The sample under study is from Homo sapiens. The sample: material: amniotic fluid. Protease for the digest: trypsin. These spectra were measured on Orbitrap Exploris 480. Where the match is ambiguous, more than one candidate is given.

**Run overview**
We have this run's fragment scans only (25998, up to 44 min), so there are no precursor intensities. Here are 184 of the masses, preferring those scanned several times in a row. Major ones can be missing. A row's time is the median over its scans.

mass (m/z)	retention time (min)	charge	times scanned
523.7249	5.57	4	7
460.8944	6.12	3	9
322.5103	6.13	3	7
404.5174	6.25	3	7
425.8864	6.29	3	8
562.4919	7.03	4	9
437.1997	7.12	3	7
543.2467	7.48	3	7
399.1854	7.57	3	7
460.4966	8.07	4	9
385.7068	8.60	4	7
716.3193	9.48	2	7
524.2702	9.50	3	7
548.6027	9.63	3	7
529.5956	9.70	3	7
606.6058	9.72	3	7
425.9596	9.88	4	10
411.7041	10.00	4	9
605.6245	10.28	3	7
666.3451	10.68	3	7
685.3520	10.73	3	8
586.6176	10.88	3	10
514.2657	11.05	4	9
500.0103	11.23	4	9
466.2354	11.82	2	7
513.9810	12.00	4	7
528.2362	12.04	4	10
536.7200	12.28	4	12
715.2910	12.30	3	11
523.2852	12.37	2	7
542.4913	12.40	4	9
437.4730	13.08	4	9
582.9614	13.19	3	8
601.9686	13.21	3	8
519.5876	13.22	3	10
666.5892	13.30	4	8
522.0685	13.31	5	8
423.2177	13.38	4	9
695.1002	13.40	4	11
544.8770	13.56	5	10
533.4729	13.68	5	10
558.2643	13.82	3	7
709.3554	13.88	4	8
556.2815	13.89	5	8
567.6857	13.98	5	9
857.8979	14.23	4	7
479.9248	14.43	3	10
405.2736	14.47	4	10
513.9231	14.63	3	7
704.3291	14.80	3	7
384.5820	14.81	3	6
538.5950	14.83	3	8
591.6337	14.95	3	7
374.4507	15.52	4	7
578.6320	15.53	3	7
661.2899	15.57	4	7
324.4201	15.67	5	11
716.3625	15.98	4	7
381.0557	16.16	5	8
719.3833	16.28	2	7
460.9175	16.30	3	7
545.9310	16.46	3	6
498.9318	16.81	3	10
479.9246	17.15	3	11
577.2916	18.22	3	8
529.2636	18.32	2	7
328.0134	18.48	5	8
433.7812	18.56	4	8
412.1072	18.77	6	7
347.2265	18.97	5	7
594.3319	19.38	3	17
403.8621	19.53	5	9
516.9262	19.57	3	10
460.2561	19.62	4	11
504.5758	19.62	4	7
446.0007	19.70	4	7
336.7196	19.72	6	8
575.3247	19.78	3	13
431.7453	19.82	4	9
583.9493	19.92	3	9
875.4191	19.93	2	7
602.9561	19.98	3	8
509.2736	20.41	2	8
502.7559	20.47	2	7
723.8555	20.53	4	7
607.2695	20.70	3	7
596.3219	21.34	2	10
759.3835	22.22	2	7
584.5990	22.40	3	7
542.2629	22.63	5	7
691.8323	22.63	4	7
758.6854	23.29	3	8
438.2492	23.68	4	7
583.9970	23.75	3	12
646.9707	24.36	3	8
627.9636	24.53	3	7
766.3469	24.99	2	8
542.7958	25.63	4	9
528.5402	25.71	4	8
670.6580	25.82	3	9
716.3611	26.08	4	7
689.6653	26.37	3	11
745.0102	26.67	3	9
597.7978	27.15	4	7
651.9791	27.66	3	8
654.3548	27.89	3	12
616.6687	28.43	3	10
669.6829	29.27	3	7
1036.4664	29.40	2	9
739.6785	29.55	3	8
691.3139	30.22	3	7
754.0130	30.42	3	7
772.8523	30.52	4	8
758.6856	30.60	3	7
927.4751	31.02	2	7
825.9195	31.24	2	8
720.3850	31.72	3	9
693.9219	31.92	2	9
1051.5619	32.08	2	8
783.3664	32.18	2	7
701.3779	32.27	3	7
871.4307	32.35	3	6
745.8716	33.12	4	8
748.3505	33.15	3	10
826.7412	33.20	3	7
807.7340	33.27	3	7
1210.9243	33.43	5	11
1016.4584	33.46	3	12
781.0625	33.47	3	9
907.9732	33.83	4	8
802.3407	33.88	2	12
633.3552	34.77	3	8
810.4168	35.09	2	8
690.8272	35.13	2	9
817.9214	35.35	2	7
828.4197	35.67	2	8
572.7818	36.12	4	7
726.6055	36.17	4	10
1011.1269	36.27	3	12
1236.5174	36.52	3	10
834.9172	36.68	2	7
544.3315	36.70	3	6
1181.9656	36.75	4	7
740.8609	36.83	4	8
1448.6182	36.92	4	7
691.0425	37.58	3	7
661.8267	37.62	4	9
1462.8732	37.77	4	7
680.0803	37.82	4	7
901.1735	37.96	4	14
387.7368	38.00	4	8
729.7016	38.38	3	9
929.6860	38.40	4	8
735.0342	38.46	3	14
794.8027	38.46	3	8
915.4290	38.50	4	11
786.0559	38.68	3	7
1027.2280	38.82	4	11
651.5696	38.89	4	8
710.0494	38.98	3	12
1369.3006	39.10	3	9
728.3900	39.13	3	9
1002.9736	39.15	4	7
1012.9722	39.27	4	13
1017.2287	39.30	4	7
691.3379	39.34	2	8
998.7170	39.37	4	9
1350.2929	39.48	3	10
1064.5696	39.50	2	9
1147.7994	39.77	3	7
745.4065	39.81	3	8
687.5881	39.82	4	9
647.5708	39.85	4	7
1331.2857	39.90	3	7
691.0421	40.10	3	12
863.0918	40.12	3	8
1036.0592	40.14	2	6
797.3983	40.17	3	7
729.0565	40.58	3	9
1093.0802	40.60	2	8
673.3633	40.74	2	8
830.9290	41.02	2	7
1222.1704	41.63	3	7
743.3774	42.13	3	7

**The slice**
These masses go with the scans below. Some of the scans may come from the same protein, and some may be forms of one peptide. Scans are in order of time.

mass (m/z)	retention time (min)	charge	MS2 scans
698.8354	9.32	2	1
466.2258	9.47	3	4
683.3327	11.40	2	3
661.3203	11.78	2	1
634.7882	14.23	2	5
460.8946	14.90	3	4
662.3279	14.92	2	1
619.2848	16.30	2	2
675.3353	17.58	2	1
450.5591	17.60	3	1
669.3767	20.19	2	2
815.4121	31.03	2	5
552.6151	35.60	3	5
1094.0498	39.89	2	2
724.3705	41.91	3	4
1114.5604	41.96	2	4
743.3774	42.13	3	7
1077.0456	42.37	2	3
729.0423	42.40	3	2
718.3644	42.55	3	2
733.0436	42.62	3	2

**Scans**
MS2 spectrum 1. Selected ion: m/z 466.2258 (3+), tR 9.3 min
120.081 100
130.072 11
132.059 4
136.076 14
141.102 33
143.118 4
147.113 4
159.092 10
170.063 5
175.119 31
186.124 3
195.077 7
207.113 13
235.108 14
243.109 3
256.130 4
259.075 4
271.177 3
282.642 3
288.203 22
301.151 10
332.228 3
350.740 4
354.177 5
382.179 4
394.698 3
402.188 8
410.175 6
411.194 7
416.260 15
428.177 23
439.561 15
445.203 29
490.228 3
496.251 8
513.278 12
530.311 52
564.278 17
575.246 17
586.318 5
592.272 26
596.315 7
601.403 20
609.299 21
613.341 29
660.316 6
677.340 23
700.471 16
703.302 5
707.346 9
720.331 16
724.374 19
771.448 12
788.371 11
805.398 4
ID: (cam)-KDSGFQM(ox)NQLR
Confidence: 75%
Close rivals: K(cam)DSGFQM(ox)NQLR (10%)
Too few site-determining ions to place the modification firmly.
Protein: Serotransferrin (TF, P02787)
Annotation, assuming the first: 120.08 is imm. F; 175.12 is y1; 445.20 is b4; 613.34 is y5-CH4SO; 592.27 is b5; 677.34 is y5; 428.18 is b4-NH3; 288.20 is y2; 564.28 is a5; 575.25 is b5-NH3; 720.33 is b6; 416.26 is y3; 513.28 is y4-NH3; 788.37 is y6-NH3; 301.15 is b2; 660.32 is y5-NH3; 703.30 is b6-NH3; 805.40 is y6; 186.12 is b1; 271.18 is y2-NH3; 243.11 is internal NQ

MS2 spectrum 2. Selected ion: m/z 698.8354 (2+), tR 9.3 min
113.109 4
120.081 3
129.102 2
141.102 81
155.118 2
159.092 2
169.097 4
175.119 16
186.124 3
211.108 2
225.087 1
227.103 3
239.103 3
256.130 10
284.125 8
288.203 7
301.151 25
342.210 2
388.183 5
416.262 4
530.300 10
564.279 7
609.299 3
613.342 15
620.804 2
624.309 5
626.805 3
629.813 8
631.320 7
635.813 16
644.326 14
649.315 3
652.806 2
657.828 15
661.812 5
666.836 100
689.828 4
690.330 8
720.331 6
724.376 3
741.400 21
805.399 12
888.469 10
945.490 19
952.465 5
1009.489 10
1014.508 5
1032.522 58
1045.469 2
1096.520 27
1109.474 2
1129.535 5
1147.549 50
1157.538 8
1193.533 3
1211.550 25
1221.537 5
ID: K(cam)DSGFQM(ox)NQLR
Confidence: 45%
Close rivals: (cam)-KDSGFQM(ox)NQLR (40%)
Too few site-determining ions to place the modification firmly.
Protein: Serotransferrin (TF, P02787)
Annotation, assuming the first: 666.84 is precursor-CH4SO++; 1032.52 is y9-CH4SO; 1147.55 is y10-CH4SO; 1096.52 is y9; 301.15 is b2; 1211.55 is y10; 741.40 is y6-CH4SO; 945.49 is y8-CH4SO; 175.12 is y1; 613.34 is y5-CH4SO; 805.40 is y6; 1009.49 is y8; 888.47 is y7-CH4SO; 530.30 is y4; 284.13 is b2-NH3; 288.20 is y2; 720.33 is b6; 952.47 is y7; 388.18 is b3; 689.83 is precursor-H2O++; 416.26 is y3; 1193.53 is y10-H2O; 120.08 is imm. F; 1045.47 is b9-CH4SO; 1109.47 is b9

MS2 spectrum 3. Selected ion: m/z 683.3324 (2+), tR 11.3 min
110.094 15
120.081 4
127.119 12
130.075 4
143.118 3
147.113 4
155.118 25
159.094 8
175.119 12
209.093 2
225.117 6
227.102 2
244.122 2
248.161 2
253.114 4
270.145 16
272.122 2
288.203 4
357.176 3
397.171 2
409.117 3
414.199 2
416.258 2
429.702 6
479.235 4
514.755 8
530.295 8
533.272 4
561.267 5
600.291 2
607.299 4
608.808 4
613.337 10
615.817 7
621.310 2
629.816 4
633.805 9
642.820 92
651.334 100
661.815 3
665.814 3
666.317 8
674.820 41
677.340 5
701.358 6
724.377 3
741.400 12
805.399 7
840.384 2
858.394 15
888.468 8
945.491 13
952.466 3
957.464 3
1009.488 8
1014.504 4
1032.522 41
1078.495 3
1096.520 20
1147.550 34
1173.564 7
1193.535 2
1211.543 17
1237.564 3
ID: (+26)-KDSGFQM(ox)NQLR
Confidence: 90%
Protein: Serotransferrin (TF, P02787)
Annotation: 651.33 is precursor-CH4SO++; 1032.52 is y9-CH4SO; 674.82 is precursor-NH3++; 1147.55 is y10-CH4SO; 155.12 is b1; 1096.52 is y9; 1211.54 is y10; 270.15 is b2; 945.49 is y8-CH4SO; 175.12 is y1; 741.40 is y6-CH4SO; 888.47 is y7-CH4SO; 1009.49 is y8; 805.40 is y6; 677.34 is y5; 561.27 is b5; 533.27 is a5; 288.20 is y2; 120.08 is imm. F; 952.47 is y7; 357.18 is b3; 416.26 is y3; 1193.54 is y10-H2O; 397.17 is b4-NH3; 414.20 is b4

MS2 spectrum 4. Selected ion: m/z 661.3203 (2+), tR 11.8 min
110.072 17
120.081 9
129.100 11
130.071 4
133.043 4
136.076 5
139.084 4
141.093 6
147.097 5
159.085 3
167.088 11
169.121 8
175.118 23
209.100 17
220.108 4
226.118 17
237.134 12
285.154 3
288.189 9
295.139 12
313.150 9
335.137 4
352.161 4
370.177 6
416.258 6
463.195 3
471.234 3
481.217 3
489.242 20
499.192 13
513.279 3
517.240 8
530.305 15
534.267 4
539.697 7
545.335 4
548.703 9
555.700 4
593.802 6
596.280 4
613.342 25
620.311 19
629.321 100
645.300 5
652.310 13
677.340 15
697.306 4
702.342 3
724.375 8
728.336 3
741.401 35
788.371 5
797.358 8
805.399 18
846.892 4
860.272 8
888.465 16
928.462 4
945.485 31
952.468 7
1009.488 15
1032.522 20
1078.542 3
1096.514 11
Compared with scan 3, this peptide measures about 44.02 Da lighter. The peaks in common include that scan's y1, y3, y5, y6, y7, y8 and y9. Moved by the same mass: that scan's b2 to 226.12, b3 to 313.15, b5 to 517.24.
ID: KD(-h2o)SGFQM(ox)NQLR
Confidence: 55%
Protein: Serotransferrin (TF, P02787), if the peptide is right
Annotation: 629.32 is precursor-CH4SO++; 741.40 is y6-CH4SO; 945.49 is y8-CH4SO; 613.34 is y5-CH4SO; 175.12 is y1; 1032.52 is y9-CH4SO; 489.24 is a5; 805.40 is y6; 226.12 is b2; 888.47 is y7-CH4SO; 530.31 is y4; 677.34 is y5; 1009.49 is y8; 652.31 is precursor-H2O++; 295.14 is b3-H2O; 1096.51 is y9; 120.08 is imm. F; 313.15 is b3; 517.24 is b5; 952.47 is y7; 416.26 is y3; 788.37 is y6-NH3; 645.30 is b6; 352.16 is b4-H2O; 728.34 is b7-CH4SO; 285.15 is a3; 513.28 is y4-NH3

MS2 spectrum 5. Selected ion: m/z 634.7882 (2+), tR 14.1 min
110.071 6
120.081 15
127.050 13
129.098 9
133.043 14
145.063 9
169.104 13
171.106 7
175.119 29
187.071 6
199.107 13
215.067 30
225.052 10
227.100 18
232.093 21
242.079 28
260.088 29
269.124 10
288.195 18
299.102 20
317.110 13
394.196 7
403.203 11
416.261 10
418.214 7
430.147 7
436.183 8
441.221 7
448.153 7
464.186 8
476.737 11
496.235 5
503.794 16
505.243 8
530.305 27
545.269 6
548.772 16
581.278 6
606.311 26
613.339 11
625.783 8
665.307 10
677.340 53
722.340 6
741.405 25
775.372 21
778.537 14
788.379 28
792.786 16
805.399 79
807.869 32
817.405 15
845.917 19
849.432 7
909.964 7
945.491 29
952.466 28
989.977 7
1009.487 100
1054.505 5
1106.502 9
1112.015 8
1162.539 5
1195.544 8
Against scan 3, this peptide measures about 97.09 Da lighter. The peaks in common include scan 3's y1, y3, y5, y6, y7 and y8. Moved by the same mass: that scan's b3 to 260.09 (b2 here), b4 to 317.11 (b3 here).
ID: (cam)-DSGFQM(ox)NQLR
Confidence: 60%
Close rivals: D(cam)SGFQM(ox)NQLR (10%)
Too few site-determining ions to place the modification firmly.
Protein: Serotransferrin (TF, P02787), if the peptide is right
Annotation, assuming the first: 1009.49 is y8; 805.40 is y6; 677.34 is y5; 945.49 is y8-CH4SO; 175.12 is y1; 260.09 is b2; 952.47 is y7; 242.08 is b2-H2O; 788.38 is y6-NH3; 530.31 is y4; 741.41 is y6-CH4SO; 232.09 is a2; 299.10 is b3-H2O; 120.08 is imm. F; 317.11 is b3; 403.20 is y6++; 476.74 is y7++; 613.34 is y5-CH4SO; 416.26 is y3; 145.06 is a1; 625.78 is precursor-H2O++; 505.24 is y8++

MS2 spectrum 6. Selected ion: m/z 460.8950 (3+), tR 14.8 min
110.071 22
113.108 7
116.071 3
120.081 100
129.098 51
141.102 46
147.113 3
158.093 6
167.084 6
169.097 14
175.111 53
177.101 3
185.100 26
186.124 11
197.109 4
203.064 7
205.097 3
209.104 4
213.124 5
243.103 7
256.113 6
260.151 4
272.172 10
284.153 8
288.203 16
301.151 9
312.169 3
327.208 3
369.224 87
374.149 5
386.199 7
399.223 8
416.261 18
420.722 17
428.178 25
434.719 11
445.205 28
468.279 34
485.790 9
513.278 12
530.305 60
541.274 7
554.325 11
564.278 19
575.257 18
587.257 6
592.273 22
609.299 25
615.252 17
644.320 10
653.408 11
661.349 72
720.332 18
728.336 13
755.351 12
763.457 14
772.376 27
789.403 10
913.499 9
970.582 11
ID: (cam)-KDSGFQMNQLR
Confidence: 55%
Close rivals: K(cam)DSGFQMNQLR (35%)
Too few site-determining ions to place the modification firmly.
Protein: Serotransferrin (TF, P02787)
Annotation, assuming the first: 120.08 is imm. F; 661.35 is y5; 530.31 is y4; 445.21 is b4; 772.38 is y6-NH3; 428.18 is b4-NH3; 592.27 is b5; 564.28 is a5; 416.26 is y3; 720.33 is b6; 288.20 is y2; 513.28 is y4-NH3; 186.12 is b1; 644.32 is y5-NH3; 789.40 is y6; 301.15 is b2; 158.09 is y1-NH3; 374.15 is internal QMN; 177.10 is internal GF-CO; 205.10 is internal GF

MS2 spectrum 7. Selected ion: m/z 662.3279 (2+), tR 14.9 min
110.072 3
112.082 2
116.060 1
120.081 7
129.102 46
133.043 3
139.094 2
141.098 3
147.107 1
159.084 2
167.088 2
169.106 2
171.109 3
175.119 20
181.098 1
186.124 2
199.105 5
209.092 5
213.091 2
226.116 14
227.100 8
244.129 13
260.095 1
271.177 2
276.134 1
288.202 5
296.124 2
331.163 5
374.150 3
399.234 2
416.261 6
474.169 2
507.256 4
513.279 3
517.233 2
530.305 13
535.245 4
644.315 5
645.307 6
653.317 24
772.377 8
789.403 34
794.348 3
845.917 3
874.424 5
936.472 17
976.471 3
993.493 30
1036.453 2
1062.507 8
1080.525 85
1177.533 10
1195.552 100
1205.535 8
Relative to scan 3, this peptide measures about 42.01 Da lighter. Recurring here: that scan's y1, y2 and y3.
ID: KDSGFQMNQLR
Confidence: 99%
Protein: Serotransferrin (TF, P02787)
Annotation: 1195.55 is y10; 1080.53 is y9; 789.40 is y6; 993.49 is y8; 653.32 is precursor-H2O++; 175.12 is y1; 936.47 is y7; 226.12 is b2-H2O; 244.13 is b2; 530.31 is y4; 1177.53 is y10-H2O; 1062.51 is y9-H2O; 227.10 is b2-NH3; 772.38 is y6-NH3; 120.08 is imm. F; 416.26 is y3; 331.16 is b3; 288.20 is y2; 644.32 is y5-NH3; 507.26 is a5; 535.25 is b5; 513.28 is y4-NH3; 976.47 is y8-NH3; 374.15 is internal QMN; 794.35 is b7; 1036.45 is b9; 399.23 is y3-NH3; 271.18 is y2-NH3; 276.13 is internal FQ

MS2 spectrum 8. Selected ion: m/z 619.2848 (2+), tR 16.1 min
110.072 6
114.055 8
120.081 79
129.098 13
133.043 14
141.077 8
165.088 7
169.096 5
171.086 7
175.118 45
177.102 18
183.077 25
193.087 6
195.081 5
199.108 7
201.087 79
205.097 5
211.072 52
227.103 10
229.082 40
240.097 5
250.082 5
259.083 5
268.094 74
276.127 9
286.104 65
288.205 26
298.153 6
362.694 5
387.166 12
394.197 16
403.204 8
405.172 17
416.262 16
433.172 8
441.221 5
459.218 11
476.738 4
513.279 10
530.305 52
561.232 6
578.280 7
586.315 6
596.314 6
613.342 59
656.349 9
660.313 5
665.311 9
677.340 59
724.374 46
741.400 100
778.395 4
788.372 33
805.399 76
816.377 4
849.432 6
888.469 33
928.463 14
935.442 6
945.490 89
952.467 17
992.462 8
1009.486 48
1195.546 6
Compared with scan 3, this peptide measures about 128.10 Da lighter. Shared peaks include scan 3's y1, y2, y3, y5, y6, y7 and y8. Moved by the same mass: that scan's b3 to 229.08 (b2 here), b4 to 286.10 (b3 here), b5 to 433.17 (b4 here).
ID: (+26)-DSGFQM(ox)NQLR
Confidence: 90%
Protein: Serotransferrin (TF, P02787)
Annotation: 741.40 is y6-CH4SO; 945.49 is y8-CH4SO; 120.08 is imm. F; 201.09 is a2; 805.40 is y6; 268.09 is b3-H2O; 286.10 is b3; 677.34 is y5; 613.34 is y5-CH4SO; 530.31 is y4; 211.07 is b2-H2O; 1009.49 is y8; 175.12 is y1; 229.08 is b2; 888.47 is y7-CH4SO; 788.37 is y6-NH3; 288.21 is y2; 177.10 is internal GF-CO; 952.47 is y7; 416.26 is y3; 513.28 is y4-NH3; 992.46 is y8-NH3; 403.20 is y6++; 433.17 is b4; 114.06 is a1; 935.44 is y7-NH3; 561.23 is b5; 205.10 is internal GF; 660.31 is y5-NH3; 476.74 is y7++

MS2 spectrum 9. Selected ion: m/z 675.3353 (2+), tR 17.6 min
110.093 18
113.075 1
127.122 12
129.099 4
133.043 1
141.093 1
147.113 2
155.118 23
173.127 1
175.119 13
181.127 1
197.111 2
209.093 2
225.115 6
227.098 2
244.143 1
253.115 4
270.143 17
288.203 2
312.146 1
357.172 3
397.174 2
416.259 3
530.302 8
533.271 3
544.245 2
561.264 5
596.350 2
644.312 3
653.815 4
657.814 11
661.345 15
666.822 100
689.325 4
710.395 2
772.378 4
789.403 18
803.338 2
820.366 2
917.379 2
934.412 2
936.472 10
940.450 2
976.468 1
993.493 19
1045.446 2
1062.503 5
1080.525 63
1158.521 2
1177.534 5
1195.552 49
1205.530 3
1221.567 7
Compared with scan 3, the neutral mass is about 15.99 Da lighter. The peaks in common include that scan's b1, b2, b3, b5, y1, y2 and y3. Shifted by that mass: scan 3's y5 to 661.35, y6 to 789.40, y7 to 936.47, y8 to 993.49, y9 to 1080.53.
ID: (+26)-KDSGFQMNQLR
Confidence: 90%
Protein: Serotransferrin (TF, P02787)
Annotation: 666.82 is precursor-NH3++; 1080.53 is y9; 1195.55 is y10; 155.12 is b1; 993.49 is y8; 789.40 is y6; 270.14 is b2; 661.35 is y5; 175.12 is y1; 127.12 is a1; 936.47 is y7; 530.30 is y4; 1177.53 is y10-H2O; 561.26 is b5; 253.12 is b2-NH3; 772.38 is y6-NH3; 689.33 is b6; 357.17 is b3; 644.31 is y5-NH3; 416.26 is y3; 533.27 is a5; 288.20 is y2; 820.37 is b7; 1045.45 is b9-NH3; 934.41 is b8; 544.25 is b5-NH3; 917.38 is b8-NH3; 1158.52 is b10-NH3; 397.17 is b4-NH3; 803.34 is b7-NH3; 976.47 is y8-NH3

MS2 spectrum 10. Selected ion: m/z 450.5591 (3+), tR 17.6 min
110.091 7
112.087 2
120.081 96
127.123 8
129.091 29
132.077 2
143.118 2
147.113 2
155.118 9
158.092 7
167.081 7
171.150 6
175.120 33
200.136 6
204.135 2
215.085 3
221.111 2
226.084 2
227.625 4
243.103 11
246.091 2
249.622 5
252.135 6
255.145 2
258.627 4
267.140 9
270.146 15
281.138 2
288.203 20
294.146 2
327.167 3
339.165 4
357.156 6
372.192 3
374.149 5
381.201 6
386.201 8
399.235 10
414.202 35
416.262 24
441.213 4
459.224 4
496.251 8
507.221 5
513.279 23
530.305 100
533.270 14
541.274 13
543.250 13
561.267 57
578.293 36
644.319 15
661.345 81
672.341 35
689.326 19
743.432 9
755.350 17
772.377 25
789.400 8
The same neutral mass as scan 9, in a different charge state and at about the same time. Shared peaks include scan 9's b5, b6, y1, y2, y3, y4, y5 and y6.
ID: (+26)-KDSGFQMNQLR
Confidence: 90%
Protein: Serotransferrin (TF, P02787)
Annotation: 530.31 is y4; 120.08 is imm. F; 661.35 is y5; 561.27 is b5; 414.20 is b4; 175.12 is y1; 772.38 is y6-NH3; 416.26 is y3; 513.28 is y4-NH3; 288.20 is y2; 689.33 is b6; 270.15 is b2; 644.32 is y5-NH3; 533.27 is a5; 399.24 is y3-NH3; 155.12 is b1; 789.40 is y6; 386.20 is a4; 127.12 is a1; 158.09 is y1-NH3; 252.14 is b2-H2O; 374.15 is internal QMN; 339.17 is b3-H2O; 112.09 is imm. R-NH3; 246.09 is internal MN; 281.14 is b5++

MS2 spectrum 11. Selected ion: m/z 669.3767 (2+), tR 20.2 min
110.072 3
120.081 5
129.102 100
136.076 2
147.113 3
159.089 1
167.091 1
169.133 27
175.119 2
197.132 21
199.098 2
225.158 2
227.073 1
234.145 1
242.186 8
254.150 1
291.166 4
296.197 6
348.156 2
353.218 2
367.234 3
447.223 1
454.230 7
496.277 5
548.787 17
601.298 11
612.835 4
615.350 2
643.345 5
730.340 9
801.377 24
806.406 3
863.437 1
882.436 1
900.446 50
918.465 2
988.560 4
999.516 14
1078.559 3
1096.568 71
ID: LKPVVAEFYGSK
Confidence: 99%
Protein: Serotransferrin (TF, P02787)
Annotation: 129.10 is y1-H2O; 1096.57 is y10; 900.45 is y8; 801.38 is y7; 548.79 is y10++; 999.52 is y9; 601.30 is y5; 730.34 is y6; 242.19 is b2; 454.23 is y4; 296.20 is b6-NH3++; 643.35 is internal PVVAEF; 496.28 is internal PVVAE; 120.08 is imm. F; 291.17 is y3; 612.84 is y11++; 367.23 is internal PVVA; 1078.56 is y10-H2O; 147.11 is y1; 136.08 is imm. Y; 225.16 is b2-NH3; 348.16 is internal AEF; 234.15 is y2; 882.44 is y8-H2O; 447.22 is internal VAEF

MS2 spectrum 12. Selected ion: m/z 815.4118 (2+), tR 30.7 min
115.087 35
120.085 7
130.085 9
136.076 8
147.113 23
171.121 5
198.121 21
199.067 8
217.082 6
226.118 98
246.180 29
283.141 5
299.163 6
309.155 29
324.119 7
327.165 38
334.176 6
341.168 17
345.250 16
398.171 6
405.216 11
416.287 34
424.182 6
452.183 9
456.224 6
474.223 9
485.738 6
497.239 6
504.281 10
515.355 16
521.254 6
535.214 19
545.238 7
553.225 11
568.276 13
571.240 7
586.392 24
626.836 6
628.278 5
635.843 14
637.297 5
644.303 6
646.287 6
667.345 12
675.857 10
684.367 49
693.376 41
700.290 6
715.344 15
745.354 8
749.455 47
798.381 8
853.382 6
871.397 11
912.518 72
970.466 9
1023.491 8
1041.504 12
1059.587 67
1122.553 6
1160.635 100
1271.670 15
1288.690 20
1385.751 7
ID: EDPQTFYYAVAVVK
Confidence: 99%
Protein: Serotransferrin (TF, P02787)
Annotation: 1160.64 is y10; 226.12 is internal PQ; 912.52 is y8; 1059.59 is y9; 684.37 is y12-H2O++; 749.46 is y7; 693.38 is y12++; 327.17 is internal PQT; 416.29 is y4; 246.18 is y2; 309.16 is internal PQT-H2O; 586.39 is y6; 147.11 is y1; 1288.69 is y11; 345.25 is y3; 515.36 is y5; 1271.67 is y11-NH3; 635.84 is y11-H2O++; 553.23 is b5-H2O; 405.22 is internal YAVA; 130.09 is y1-NH3; 136.08 is imm. Y; 571.24 is b5; 1385.75 is y12; 545.24 is internal FYYA; 324.12 is b3-H2O; 398.17 is internal YYA; 217.08 is a2; 497.24 is internal YYAV; 700.29 is b6-H2O; 334.18 is internal YAV; 637.30 is internal PQTFY

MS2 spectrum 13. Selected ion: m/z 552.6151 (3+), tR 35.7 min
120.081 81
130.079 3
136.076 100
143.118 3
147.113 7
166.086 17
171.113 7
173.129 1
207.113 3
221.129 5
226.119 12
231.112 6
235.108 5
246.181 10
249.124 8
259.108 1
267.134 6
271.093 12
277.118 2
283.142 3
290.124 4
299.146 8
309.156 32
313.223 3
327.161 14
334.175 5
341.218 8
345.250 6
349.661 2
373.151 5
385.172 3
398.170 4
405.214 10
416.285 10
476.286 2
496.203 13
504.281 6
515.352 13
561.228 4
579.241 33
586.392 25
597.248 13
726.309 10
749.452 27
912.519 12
Against scan 12, the neutral mass is about 26.01 Da heavier. The peaks in common include that scan's y1, y2, y3, y4, y5, y6, y7 and y8. Shifted by that mass: scan 12's b5 to 597.25.
ID: (+26)-EDPQTFYYAVAVVK
Confidence: 90%
Protein: Serotransferrin (TF, P02787)
Annotation: 136.08 is imm. Y; 120.08 is imm. F; 579.24 is b5-H2O; 749.45 is y7; 586.39 is y6; 515.35 is y5; 496.20 is b4; 597.25 is b5; 912.52 is y8; 226.12 is internal PQ; 271.09 is b2; 726.31 is b6-H2O; 416.29 is y4; 405.21 is internal YAVA; 246.18 is y2; 341.22 is internal AVAV; 249.12 is internal TF; 171.11 is internal AV; 147.11 is y1; 345.25 is y3; 231.11 is internal TF-H2O; 221.13 is internal TF-CO; 334.18 is internal YAV; 235.11 is internal YA; 398.17 is internal YYA; 143.12 is internal AV-CO; 207.11 is internal YA-CO; 173.13 is y3++

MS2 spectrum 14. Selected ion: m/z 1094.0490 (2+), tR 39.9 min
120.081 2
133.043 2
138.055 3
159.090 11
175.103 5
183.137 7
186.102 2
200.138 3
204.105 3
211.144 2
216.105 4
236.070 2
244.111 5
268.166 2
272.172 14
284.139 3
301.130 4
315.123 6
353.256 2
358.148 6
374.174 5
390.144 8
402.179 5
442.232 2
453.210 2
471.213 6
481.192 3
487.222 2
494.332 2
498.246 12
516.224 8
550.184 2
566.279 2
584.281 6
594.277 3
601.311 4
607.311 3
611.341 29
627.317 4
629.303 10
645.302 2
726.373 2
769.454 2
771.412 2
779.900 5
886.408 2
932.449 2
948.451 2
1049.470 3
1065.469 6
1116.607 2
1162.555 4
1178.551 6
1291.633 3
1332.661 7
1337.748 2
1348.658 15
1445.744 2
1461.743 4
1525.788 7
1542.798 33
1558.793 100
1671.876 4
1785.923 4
ID: no peptide assigned

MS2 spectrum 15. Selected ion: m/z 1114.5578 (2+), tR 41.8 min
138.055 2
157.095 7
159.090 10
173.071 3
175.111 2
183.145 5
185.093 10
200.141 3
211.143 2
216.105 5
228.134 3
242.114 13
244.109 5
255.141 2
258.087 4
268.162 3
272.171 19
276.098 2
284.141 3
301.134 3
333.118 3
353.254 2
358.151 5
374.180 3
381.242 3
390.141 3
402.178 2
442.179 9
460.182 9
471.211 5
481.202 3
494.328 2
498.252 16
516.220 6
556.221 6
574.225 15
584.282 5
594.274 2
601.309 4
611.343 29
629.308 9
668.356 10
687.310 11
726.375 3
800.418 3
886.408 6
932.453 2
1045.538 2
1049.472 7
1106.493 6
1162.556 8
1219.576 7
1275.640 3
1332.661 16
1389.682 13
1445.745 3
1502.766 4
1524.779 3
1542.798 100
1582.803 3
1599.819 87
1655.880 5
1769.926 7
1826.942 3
ID: unassigned

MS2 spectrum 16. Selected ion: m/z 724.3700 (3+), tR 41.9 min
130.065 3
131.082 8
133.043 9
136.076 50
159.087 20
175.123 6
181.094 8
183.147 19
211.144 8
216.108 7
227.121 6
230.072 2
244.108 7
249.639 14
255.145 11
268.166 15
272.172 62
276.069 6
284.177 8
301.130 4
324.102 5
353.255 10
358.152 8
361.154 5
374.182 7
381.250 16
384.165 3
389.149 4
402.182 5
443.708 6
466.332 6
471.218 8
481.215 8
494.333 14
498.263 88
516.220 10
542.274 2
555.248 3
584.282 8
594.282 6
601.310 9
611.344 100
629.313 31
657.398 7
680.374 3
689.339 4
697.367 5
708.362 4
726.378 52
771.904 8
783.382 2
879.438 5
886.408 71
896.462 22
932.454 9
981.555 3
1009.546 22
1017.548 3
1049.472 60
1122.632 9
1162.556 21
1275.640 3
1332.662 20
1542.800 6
ID: SAGWNIPIGLLYC(cam)DLPEPR
Confidence: 99%
Protein: Serotransferrin (TF, P02787)
Annotation: 498.26 is y4; 886.41 is y7; 272.17 is y2; 1049.47 is y8; 726.38 is y6; 136.08 is imm. Y; 1009.55 is b10; 896.46 is b9; 1162.56 is y9; 1332.66 is y11; 183.15 is internal IP-CO; 381.25 is internal IPIG; 268.17 is internal PIG; 249.64 is y4++; 494.33 is internal PIGLL; 255.15 is y2-NH3; 516.22 is b5; 1122.63 is b11; 133.04 is imm. C(cam); 771.90 is y13++; 358.15 is internal GWN; 131.08 is a2; 211.14 is internal IP; 244.11 is internal GW; 657.40 is internal PIGLLY; 443.71 is y7++; 1542.80 is y13; 879.44 is b9-NH3; 324.10 is internal YC(cam); 708.36 is y6-H2O; 301.13 is internal WN; 389.15 is internal C(cam)DL; 981.56 is a10; 1275.64 is y10; 384.17 is b4-H2O

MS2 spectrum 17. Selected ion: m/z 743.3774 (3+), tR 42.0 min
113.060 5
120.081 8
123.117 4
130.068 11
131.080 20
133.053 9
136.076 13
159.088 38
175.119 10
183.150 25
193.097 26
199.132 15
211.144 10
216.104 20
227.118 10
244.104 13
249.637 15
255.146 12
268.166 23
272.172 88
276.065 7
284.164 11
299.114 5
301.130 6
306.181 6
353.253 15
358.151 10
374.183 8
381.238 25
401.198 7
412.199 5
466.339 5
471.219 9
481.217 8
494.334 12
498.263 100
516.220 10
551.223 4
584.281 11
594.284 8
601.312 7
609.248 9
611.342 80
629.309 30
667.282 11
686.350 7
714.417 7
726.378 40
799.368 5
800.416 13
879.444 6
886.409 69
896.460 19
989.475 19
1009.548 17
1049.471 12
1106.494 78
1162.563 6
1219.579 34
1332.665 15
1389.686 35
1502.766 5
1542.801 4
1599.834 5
ID: unidentified

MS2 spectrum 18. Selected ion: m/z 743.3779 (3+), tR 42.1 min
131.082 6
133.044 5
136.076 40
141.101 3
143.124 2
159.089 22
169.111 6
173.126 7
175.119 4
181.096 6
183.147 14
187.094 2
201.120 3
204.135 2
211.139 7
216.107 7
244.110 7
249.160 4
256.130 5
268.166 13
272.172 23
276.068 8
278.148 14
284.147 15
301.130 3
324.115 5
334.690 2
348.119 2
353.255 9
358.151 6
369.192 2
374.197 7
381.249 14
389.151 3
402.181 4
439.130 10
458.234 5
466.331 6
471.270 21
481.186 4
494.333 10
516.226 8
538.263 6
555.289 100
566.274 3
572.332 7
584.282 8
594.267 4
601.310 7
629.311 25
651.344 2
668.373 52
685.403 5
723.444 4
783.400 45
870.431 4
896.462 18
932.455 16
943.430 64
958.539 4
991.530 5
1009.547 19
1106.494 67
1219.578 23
Against scan 16, this peptide measures about 57.02 Da heavier. The peaks in common include that scan's b5, b9, b10 and y2. Shifted by that mass, divided by the ion's charge: scan 16's y4 to 555.29, y4++ to 278.15, y6 to 783.40, y7 to 943.43, y8 to 1106.49.
ID: SAGWNIPIGLLYC(cam)DLPE(cam)PR
Confidence: 90%
Protein: Serotransferrin (TF, P02787)
Annotation: 555.29 is y4; 1106.49 is y8; 943.43 is y7; 668.37 is y5; 783.40 is y6; 136.08 is imm. Y; 629.31 is b6; 272.17 is y2; 1219.58 is y9; 1009.55 is b10; 896.46 is b9; 278.15 is y4++; 381.25 is internal IPIG; 268.17 is internal PIG; 439.13 is internal YC(cam)D; 494.33 is internal PIGLL; 516.23 is b5; 601.31 is a6; 244.11 is internal GW; 358.15 is internal GWN; 131.08 is a2; 538.26 is y4-NH3; 458.23 is y3; 133.04 is imm. C(cam); 991.53 is b10-H2O; 175.12 is y1; 402.18 is b4; 389.15 is internal C(cam)DL; 301.13 is internal WN; 651.34 is y5-NH3; 334.69 is y5++

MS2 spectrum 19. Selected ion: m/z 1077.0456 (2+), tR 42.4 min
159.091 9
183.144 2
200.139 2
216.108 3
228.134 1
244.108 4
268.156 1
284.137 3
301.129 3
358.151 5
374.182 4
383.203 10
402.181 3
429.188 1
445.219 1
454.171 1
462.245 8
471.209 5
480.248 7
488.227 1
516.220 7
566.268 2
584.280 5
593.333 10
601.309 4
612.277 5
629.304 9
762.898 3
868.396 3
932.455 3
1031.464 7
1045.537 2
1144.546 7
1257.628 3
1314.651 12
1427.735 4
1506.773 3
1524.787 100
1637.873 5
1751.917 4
Against scan 16, this peptide measures about 18.01 Da lighter. The peaks in common include that scan's b5. Shifted by that mass: scan 16's y7 to 868.40, y8 to 1031.46, y9 to 1144.55, y10 to 1257.63, y11 to 1314.65.
ID: SAGWNIPIGLLYC(cam)DLPE(-h2o)PR
Confidence: 85%
Protein: Serotransferrin (TF, P02787)
Annotation: 1524.79 is y13; 1314.65 is y11; 383.20 is y3; 629.30 is b6; 159.09 is imm. W; 462.25 is y4-H2O; 1031.46 is y8; 516.22 is b5; 1144.55 is y9; 612.28 is b6-NH3; 358.15 is internal GWN; 1637.87 is y14; 244.11 is internal GW; 1427.74 is y12; 374.18 is a4; 601.31 is a6; 1751.92 is y15; 868.40 is y7; 1506.77 is y13-H2O; 762.90 is y13++; 301.13 is internal WN; 402.18 is b4; 1257.63 is y10; 200.14 is internal NI-CO; 228.13 is internal NI; 488.23 is a5; 429.19 is internal AGWN

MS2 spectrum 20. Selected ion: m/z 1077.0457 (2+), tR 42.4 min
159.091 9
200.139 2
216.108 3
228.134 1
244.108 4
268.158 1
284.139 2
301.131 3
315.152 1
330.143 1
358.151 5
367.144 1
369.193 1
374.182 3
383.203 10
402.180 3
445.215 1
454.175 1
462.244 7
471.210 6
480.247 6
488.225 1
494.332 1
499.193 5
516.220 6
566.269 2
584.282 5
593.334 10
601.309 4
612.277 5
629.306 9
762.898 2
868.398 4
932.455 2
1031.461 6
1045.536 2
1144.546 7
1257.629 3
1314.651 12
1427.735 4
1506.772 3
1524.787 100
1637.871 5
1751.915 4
The same precursor as scan 19 and at about the same time. The peaks in common include scan 19's y9, y10, y11, y12, y13, y13++, y14 and y15.
ID: SAGWNIPIGLLYC(cam)DLPE(-h2o)PR
Confidence: 85%
Protein: Serotransferrin (TF, P02787)
Annotation: 1524.79 is y13; 1314.65 is y11; 383.20 is y3; 629.31 is b6; 159.09 is imm. W; 462.24 is y4-H2O; 1144.55 is y9; 1031.46 is y8; 516.22 is b5; 612.28 is b6-NH3; 499.19 is b5-NH3; 1637.87 is y14; 358.15 is internal GWN; 244.11 is internal GW; 1751.92 is y15; 601.31 is a6; 1427.74 is y12; 868.40 is y7; 374.18 is a4; 402.18 is b4; 301.13 is internal WN; 1506.77 is y13-H2O; 1257.63 is y10; 762.90 is y13++; 200.14 is internal NI-CO; 228.13 is internal NI; 494.33 is internal PIGLL; 488.23 is a5

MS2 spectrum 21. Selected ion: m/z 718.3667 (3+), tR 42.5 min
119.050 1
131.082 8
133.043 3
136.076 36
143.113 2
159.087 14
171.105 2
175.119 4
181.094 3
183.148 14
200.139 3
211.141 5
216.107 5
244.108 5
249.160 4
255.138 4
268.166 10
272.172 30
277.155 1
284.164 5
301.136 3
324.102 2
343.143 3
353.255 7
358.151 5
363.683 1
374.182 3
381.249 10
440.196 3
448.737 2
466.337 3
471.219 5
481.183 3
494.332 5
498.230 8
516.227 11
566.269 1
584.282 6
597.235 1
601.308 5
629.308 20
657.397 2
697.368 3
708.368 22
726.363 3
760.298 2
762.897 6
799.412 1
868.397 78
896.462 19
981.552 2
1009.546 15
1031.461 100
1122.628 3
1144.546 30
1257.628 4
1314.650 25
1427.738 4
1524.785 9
Same neutral mass as scan 20, in a different charge state and at about the same time. A modification may sit on another residue here, which would move the fragments between the two sites. Shared peaks include that scan's y7, y8, y9, y10, y11, y12, y13 and y13++.
ID: SAGWNIPIGLLYC(cam)D(-h2o)LPEPR
Confidence: 50%
Close rivals: SAGWNIPIGLLYC(cam)DLPE(-h2o)PR (35%)
Too few site-determining ions to place the modification firmly.
Protein: Serotransferrin (TF, P02787)
Annotation, assuming the first: 1031.46 is y8; 868.40 is y7; 136.08 is imm. Y; 1144.55 is y9; 272.17 is y2; 1314.65 is y11; 708.37 is y6; 629.31 is b6; 896.46 is b9; 1009.55 is b10; 381.25 is internal IPIG; 268.17 is internal PIG; 1524.79 is y13; 131.08 is a2; 762.90 is y13++; 601.31 is a6; 244.11 is internal GW; 494.33 is internal PIGLL; 358.15 is internal GWN; 249.16 is internal LY-CO; 1257.63 is y10; 175.12 is y1; 1427.74 is y12; 726.36 is b7; 1122.63 is b11; 133.04 is imm. C(cam); 981.55 is a10; 657.40 is internal PIGLLY; 324.10 is internal YC(cam); 277.16 is internal LY

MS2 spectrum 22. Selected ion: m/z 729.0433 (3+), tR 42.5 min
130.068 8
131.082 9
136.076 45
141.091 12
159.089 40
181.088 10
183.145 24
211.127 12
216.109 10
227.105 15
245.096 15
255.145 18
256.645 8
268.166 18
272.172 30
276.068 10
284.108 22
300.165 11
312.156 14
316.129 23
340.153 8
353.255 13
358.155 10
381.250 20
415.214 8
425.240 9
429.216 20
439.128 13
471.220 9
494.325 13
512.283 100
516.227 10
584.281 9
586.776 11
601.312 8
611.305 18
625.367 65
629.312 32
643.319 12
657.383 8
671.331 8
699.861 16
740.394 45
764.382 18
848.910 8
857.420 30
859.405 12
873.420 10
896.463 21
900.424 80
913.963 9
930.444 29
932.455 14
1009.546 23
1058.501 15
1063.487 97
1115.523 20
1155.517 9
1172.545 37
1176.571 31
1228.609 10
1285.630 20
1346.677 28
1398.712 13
Relative to scan 16, the neutral mass is about 14.02 Da heavier. Recurring here: scan 16's b9, b10 and y2. Shifted by that mass, divided by the ion's charge: scan 16's y4 to 512.28, y4++ to 256.65, y6 to 740.39, y7 to 900.42, y8 to 1063.49.
ID: SAGWNIPIGLLYC(cam)DLPE(me)PR
Confidence: 90%
Protein: Serotransferrin (TF, P02787)
Annotation: 512.28 is y4; 1063.49 is y8; 900.42 is y7; 625.37 is y5; 740.39 is y6; 136.08 is imm. Y; 1176.57 is y9; 272.17 is y2; 1346.68 is y11; 1009.55 is b10; 896.46 is b9; 381.25 is internal IPIG; 255.15 is y2-NH3; 268.17 is internal PIG; 439.13 is internal YC(cam)D; 131.08 is a2; 256.65 is y4++

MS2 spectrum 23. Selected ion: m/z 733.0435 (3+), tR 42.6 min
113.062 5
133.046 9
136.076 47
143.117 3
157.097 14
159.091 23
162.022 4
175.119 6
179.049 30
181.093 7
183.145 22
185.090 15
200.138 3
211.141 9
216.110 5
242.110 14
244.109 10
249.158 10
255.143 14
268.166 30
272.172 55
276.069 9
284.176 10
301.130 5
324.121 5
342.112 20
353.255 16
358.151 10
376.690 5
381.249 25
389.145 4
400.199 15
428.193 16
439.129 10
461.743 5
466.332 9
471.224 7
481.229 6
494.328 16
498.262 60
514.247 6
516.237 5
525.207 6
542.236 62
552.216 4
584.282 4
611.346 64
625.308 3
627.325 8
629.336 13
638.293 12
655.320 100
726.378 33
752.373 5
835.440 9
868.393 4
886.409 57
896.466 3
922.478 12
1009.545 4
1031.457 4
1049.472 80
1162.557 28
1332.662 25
Relative to scan 16, the neutral mass is about 26.02 Da heavier. Recurring here: that scan's y2, y4, y6, y7, y8, y9 and y11. Shifted by that mass: scan 16's b5 to 542.24, b9 to 922.48.
ID: (+26)-SAGWNIPIGLLYC(cam)DLPEPR
Confidence: 85%
Protein: Serotransferrin (TF, P02787)
Annotation: 655.32 is b6; 1049.47 is y8; 611.35 is y5; 542.24 is b5; 498.26 is y4; 886.41 is y7; 272.17 is y2; 136.08 is imm. Y; 726.38 is y6; 268.17 is internal PIG; 1162.56 is y9; 1332.66 is y11; 381.25 is internal IPIG; 159.09 is imm. W; 428.19 is b4; 400.20 is a4; 185.09 is b2; 157.10 is a2; 255.14 is y2-NH3; 242.11 is b3; 922.48 is b9; 638.29 is b6-NH3; 439.13 is internal YC(cam)D; 358.15 is internal GWN; 244.11 is internal GW; 627.33 is a6; 525.21 is b5-NH3; 175.12 is y1; 301.13 is internal WN; 752.37 is b7; 516.24 is y8-H2O++; 868.39 is y7-H2O; 552.22 is internal LYC(cam)D; 1031.46 is y8-H2O

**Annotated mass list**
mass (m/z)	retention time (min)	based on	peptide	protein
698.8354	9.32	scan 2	K(cam)DSGFQM(ox)NQLR (site uncertain)	TF
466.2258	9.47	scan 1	(cam)-KDSGFQM(ox)NQLR (site uncertain)	TF
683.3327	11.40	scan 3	(+26)-KDSGFQM(ox)NQLR	TF
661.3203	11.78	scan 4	KD(-h2o)SGFQM(ox)NQLR (uncertain)	TF, if the peptide is right
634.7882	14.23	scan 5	(cam)-DSGFQM(ox)NQLR (uncertain)	TF, if the peptide is right
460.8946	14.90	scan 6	(cam)-KDSGFQMNQLR (site uncertain)	TF
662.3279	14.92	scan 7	KDSGFQMNQLR	TF
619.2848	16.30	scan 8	(+26)-DSGFQM(ox)NQLR	TF
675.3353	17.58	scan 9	(+26)-KDSGFQMNQLR	TF
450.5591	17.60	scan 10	(+26)-KDSGFQMNQLR	TF
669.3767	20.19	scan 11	LKPVVAEFYGSK	TF
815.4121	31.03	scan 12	EDPQTFYYAVAVVK	TF
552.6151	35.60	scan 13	(+26)-EDPQTFYYAVAVVK	TF
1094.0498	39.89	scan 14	not assigned	-
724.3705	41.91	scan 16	SAGWNIPIGLLYC(cam)DLPEPR	TF
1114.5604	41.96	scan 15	not assigned	-
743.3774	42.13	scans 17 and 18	SAGWNIPIGLLYC(cam)DLPE(cam)PR	TF
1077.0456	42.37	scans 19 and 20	SAGWNIPIGLLYC(cam)DLPE(-h2o)PR	TF
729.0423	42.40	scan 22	SAGWNIPIGLLYC(cam)DLPE(me)PR	TF
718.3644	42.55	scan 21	SAGWNIPIGLLYC(cam)D(-h2o)LPEPR (site uncertain)	TF
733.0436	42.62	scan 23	(+26)-SAGWNIPIGLLYC(cam)DLPEPR	TF

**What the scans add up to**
- Scans 1, 2, 3, 6, 7, 8, 9, 10, 11, 12, 13, 16, 18, 19, 20, 21, 22 and 23: 5 peptides of Serotransferrin (TF, P02787). These scans cover residues 96-132 and 144-162 of its 698 residues. Scans 4 and 5 may belong here too.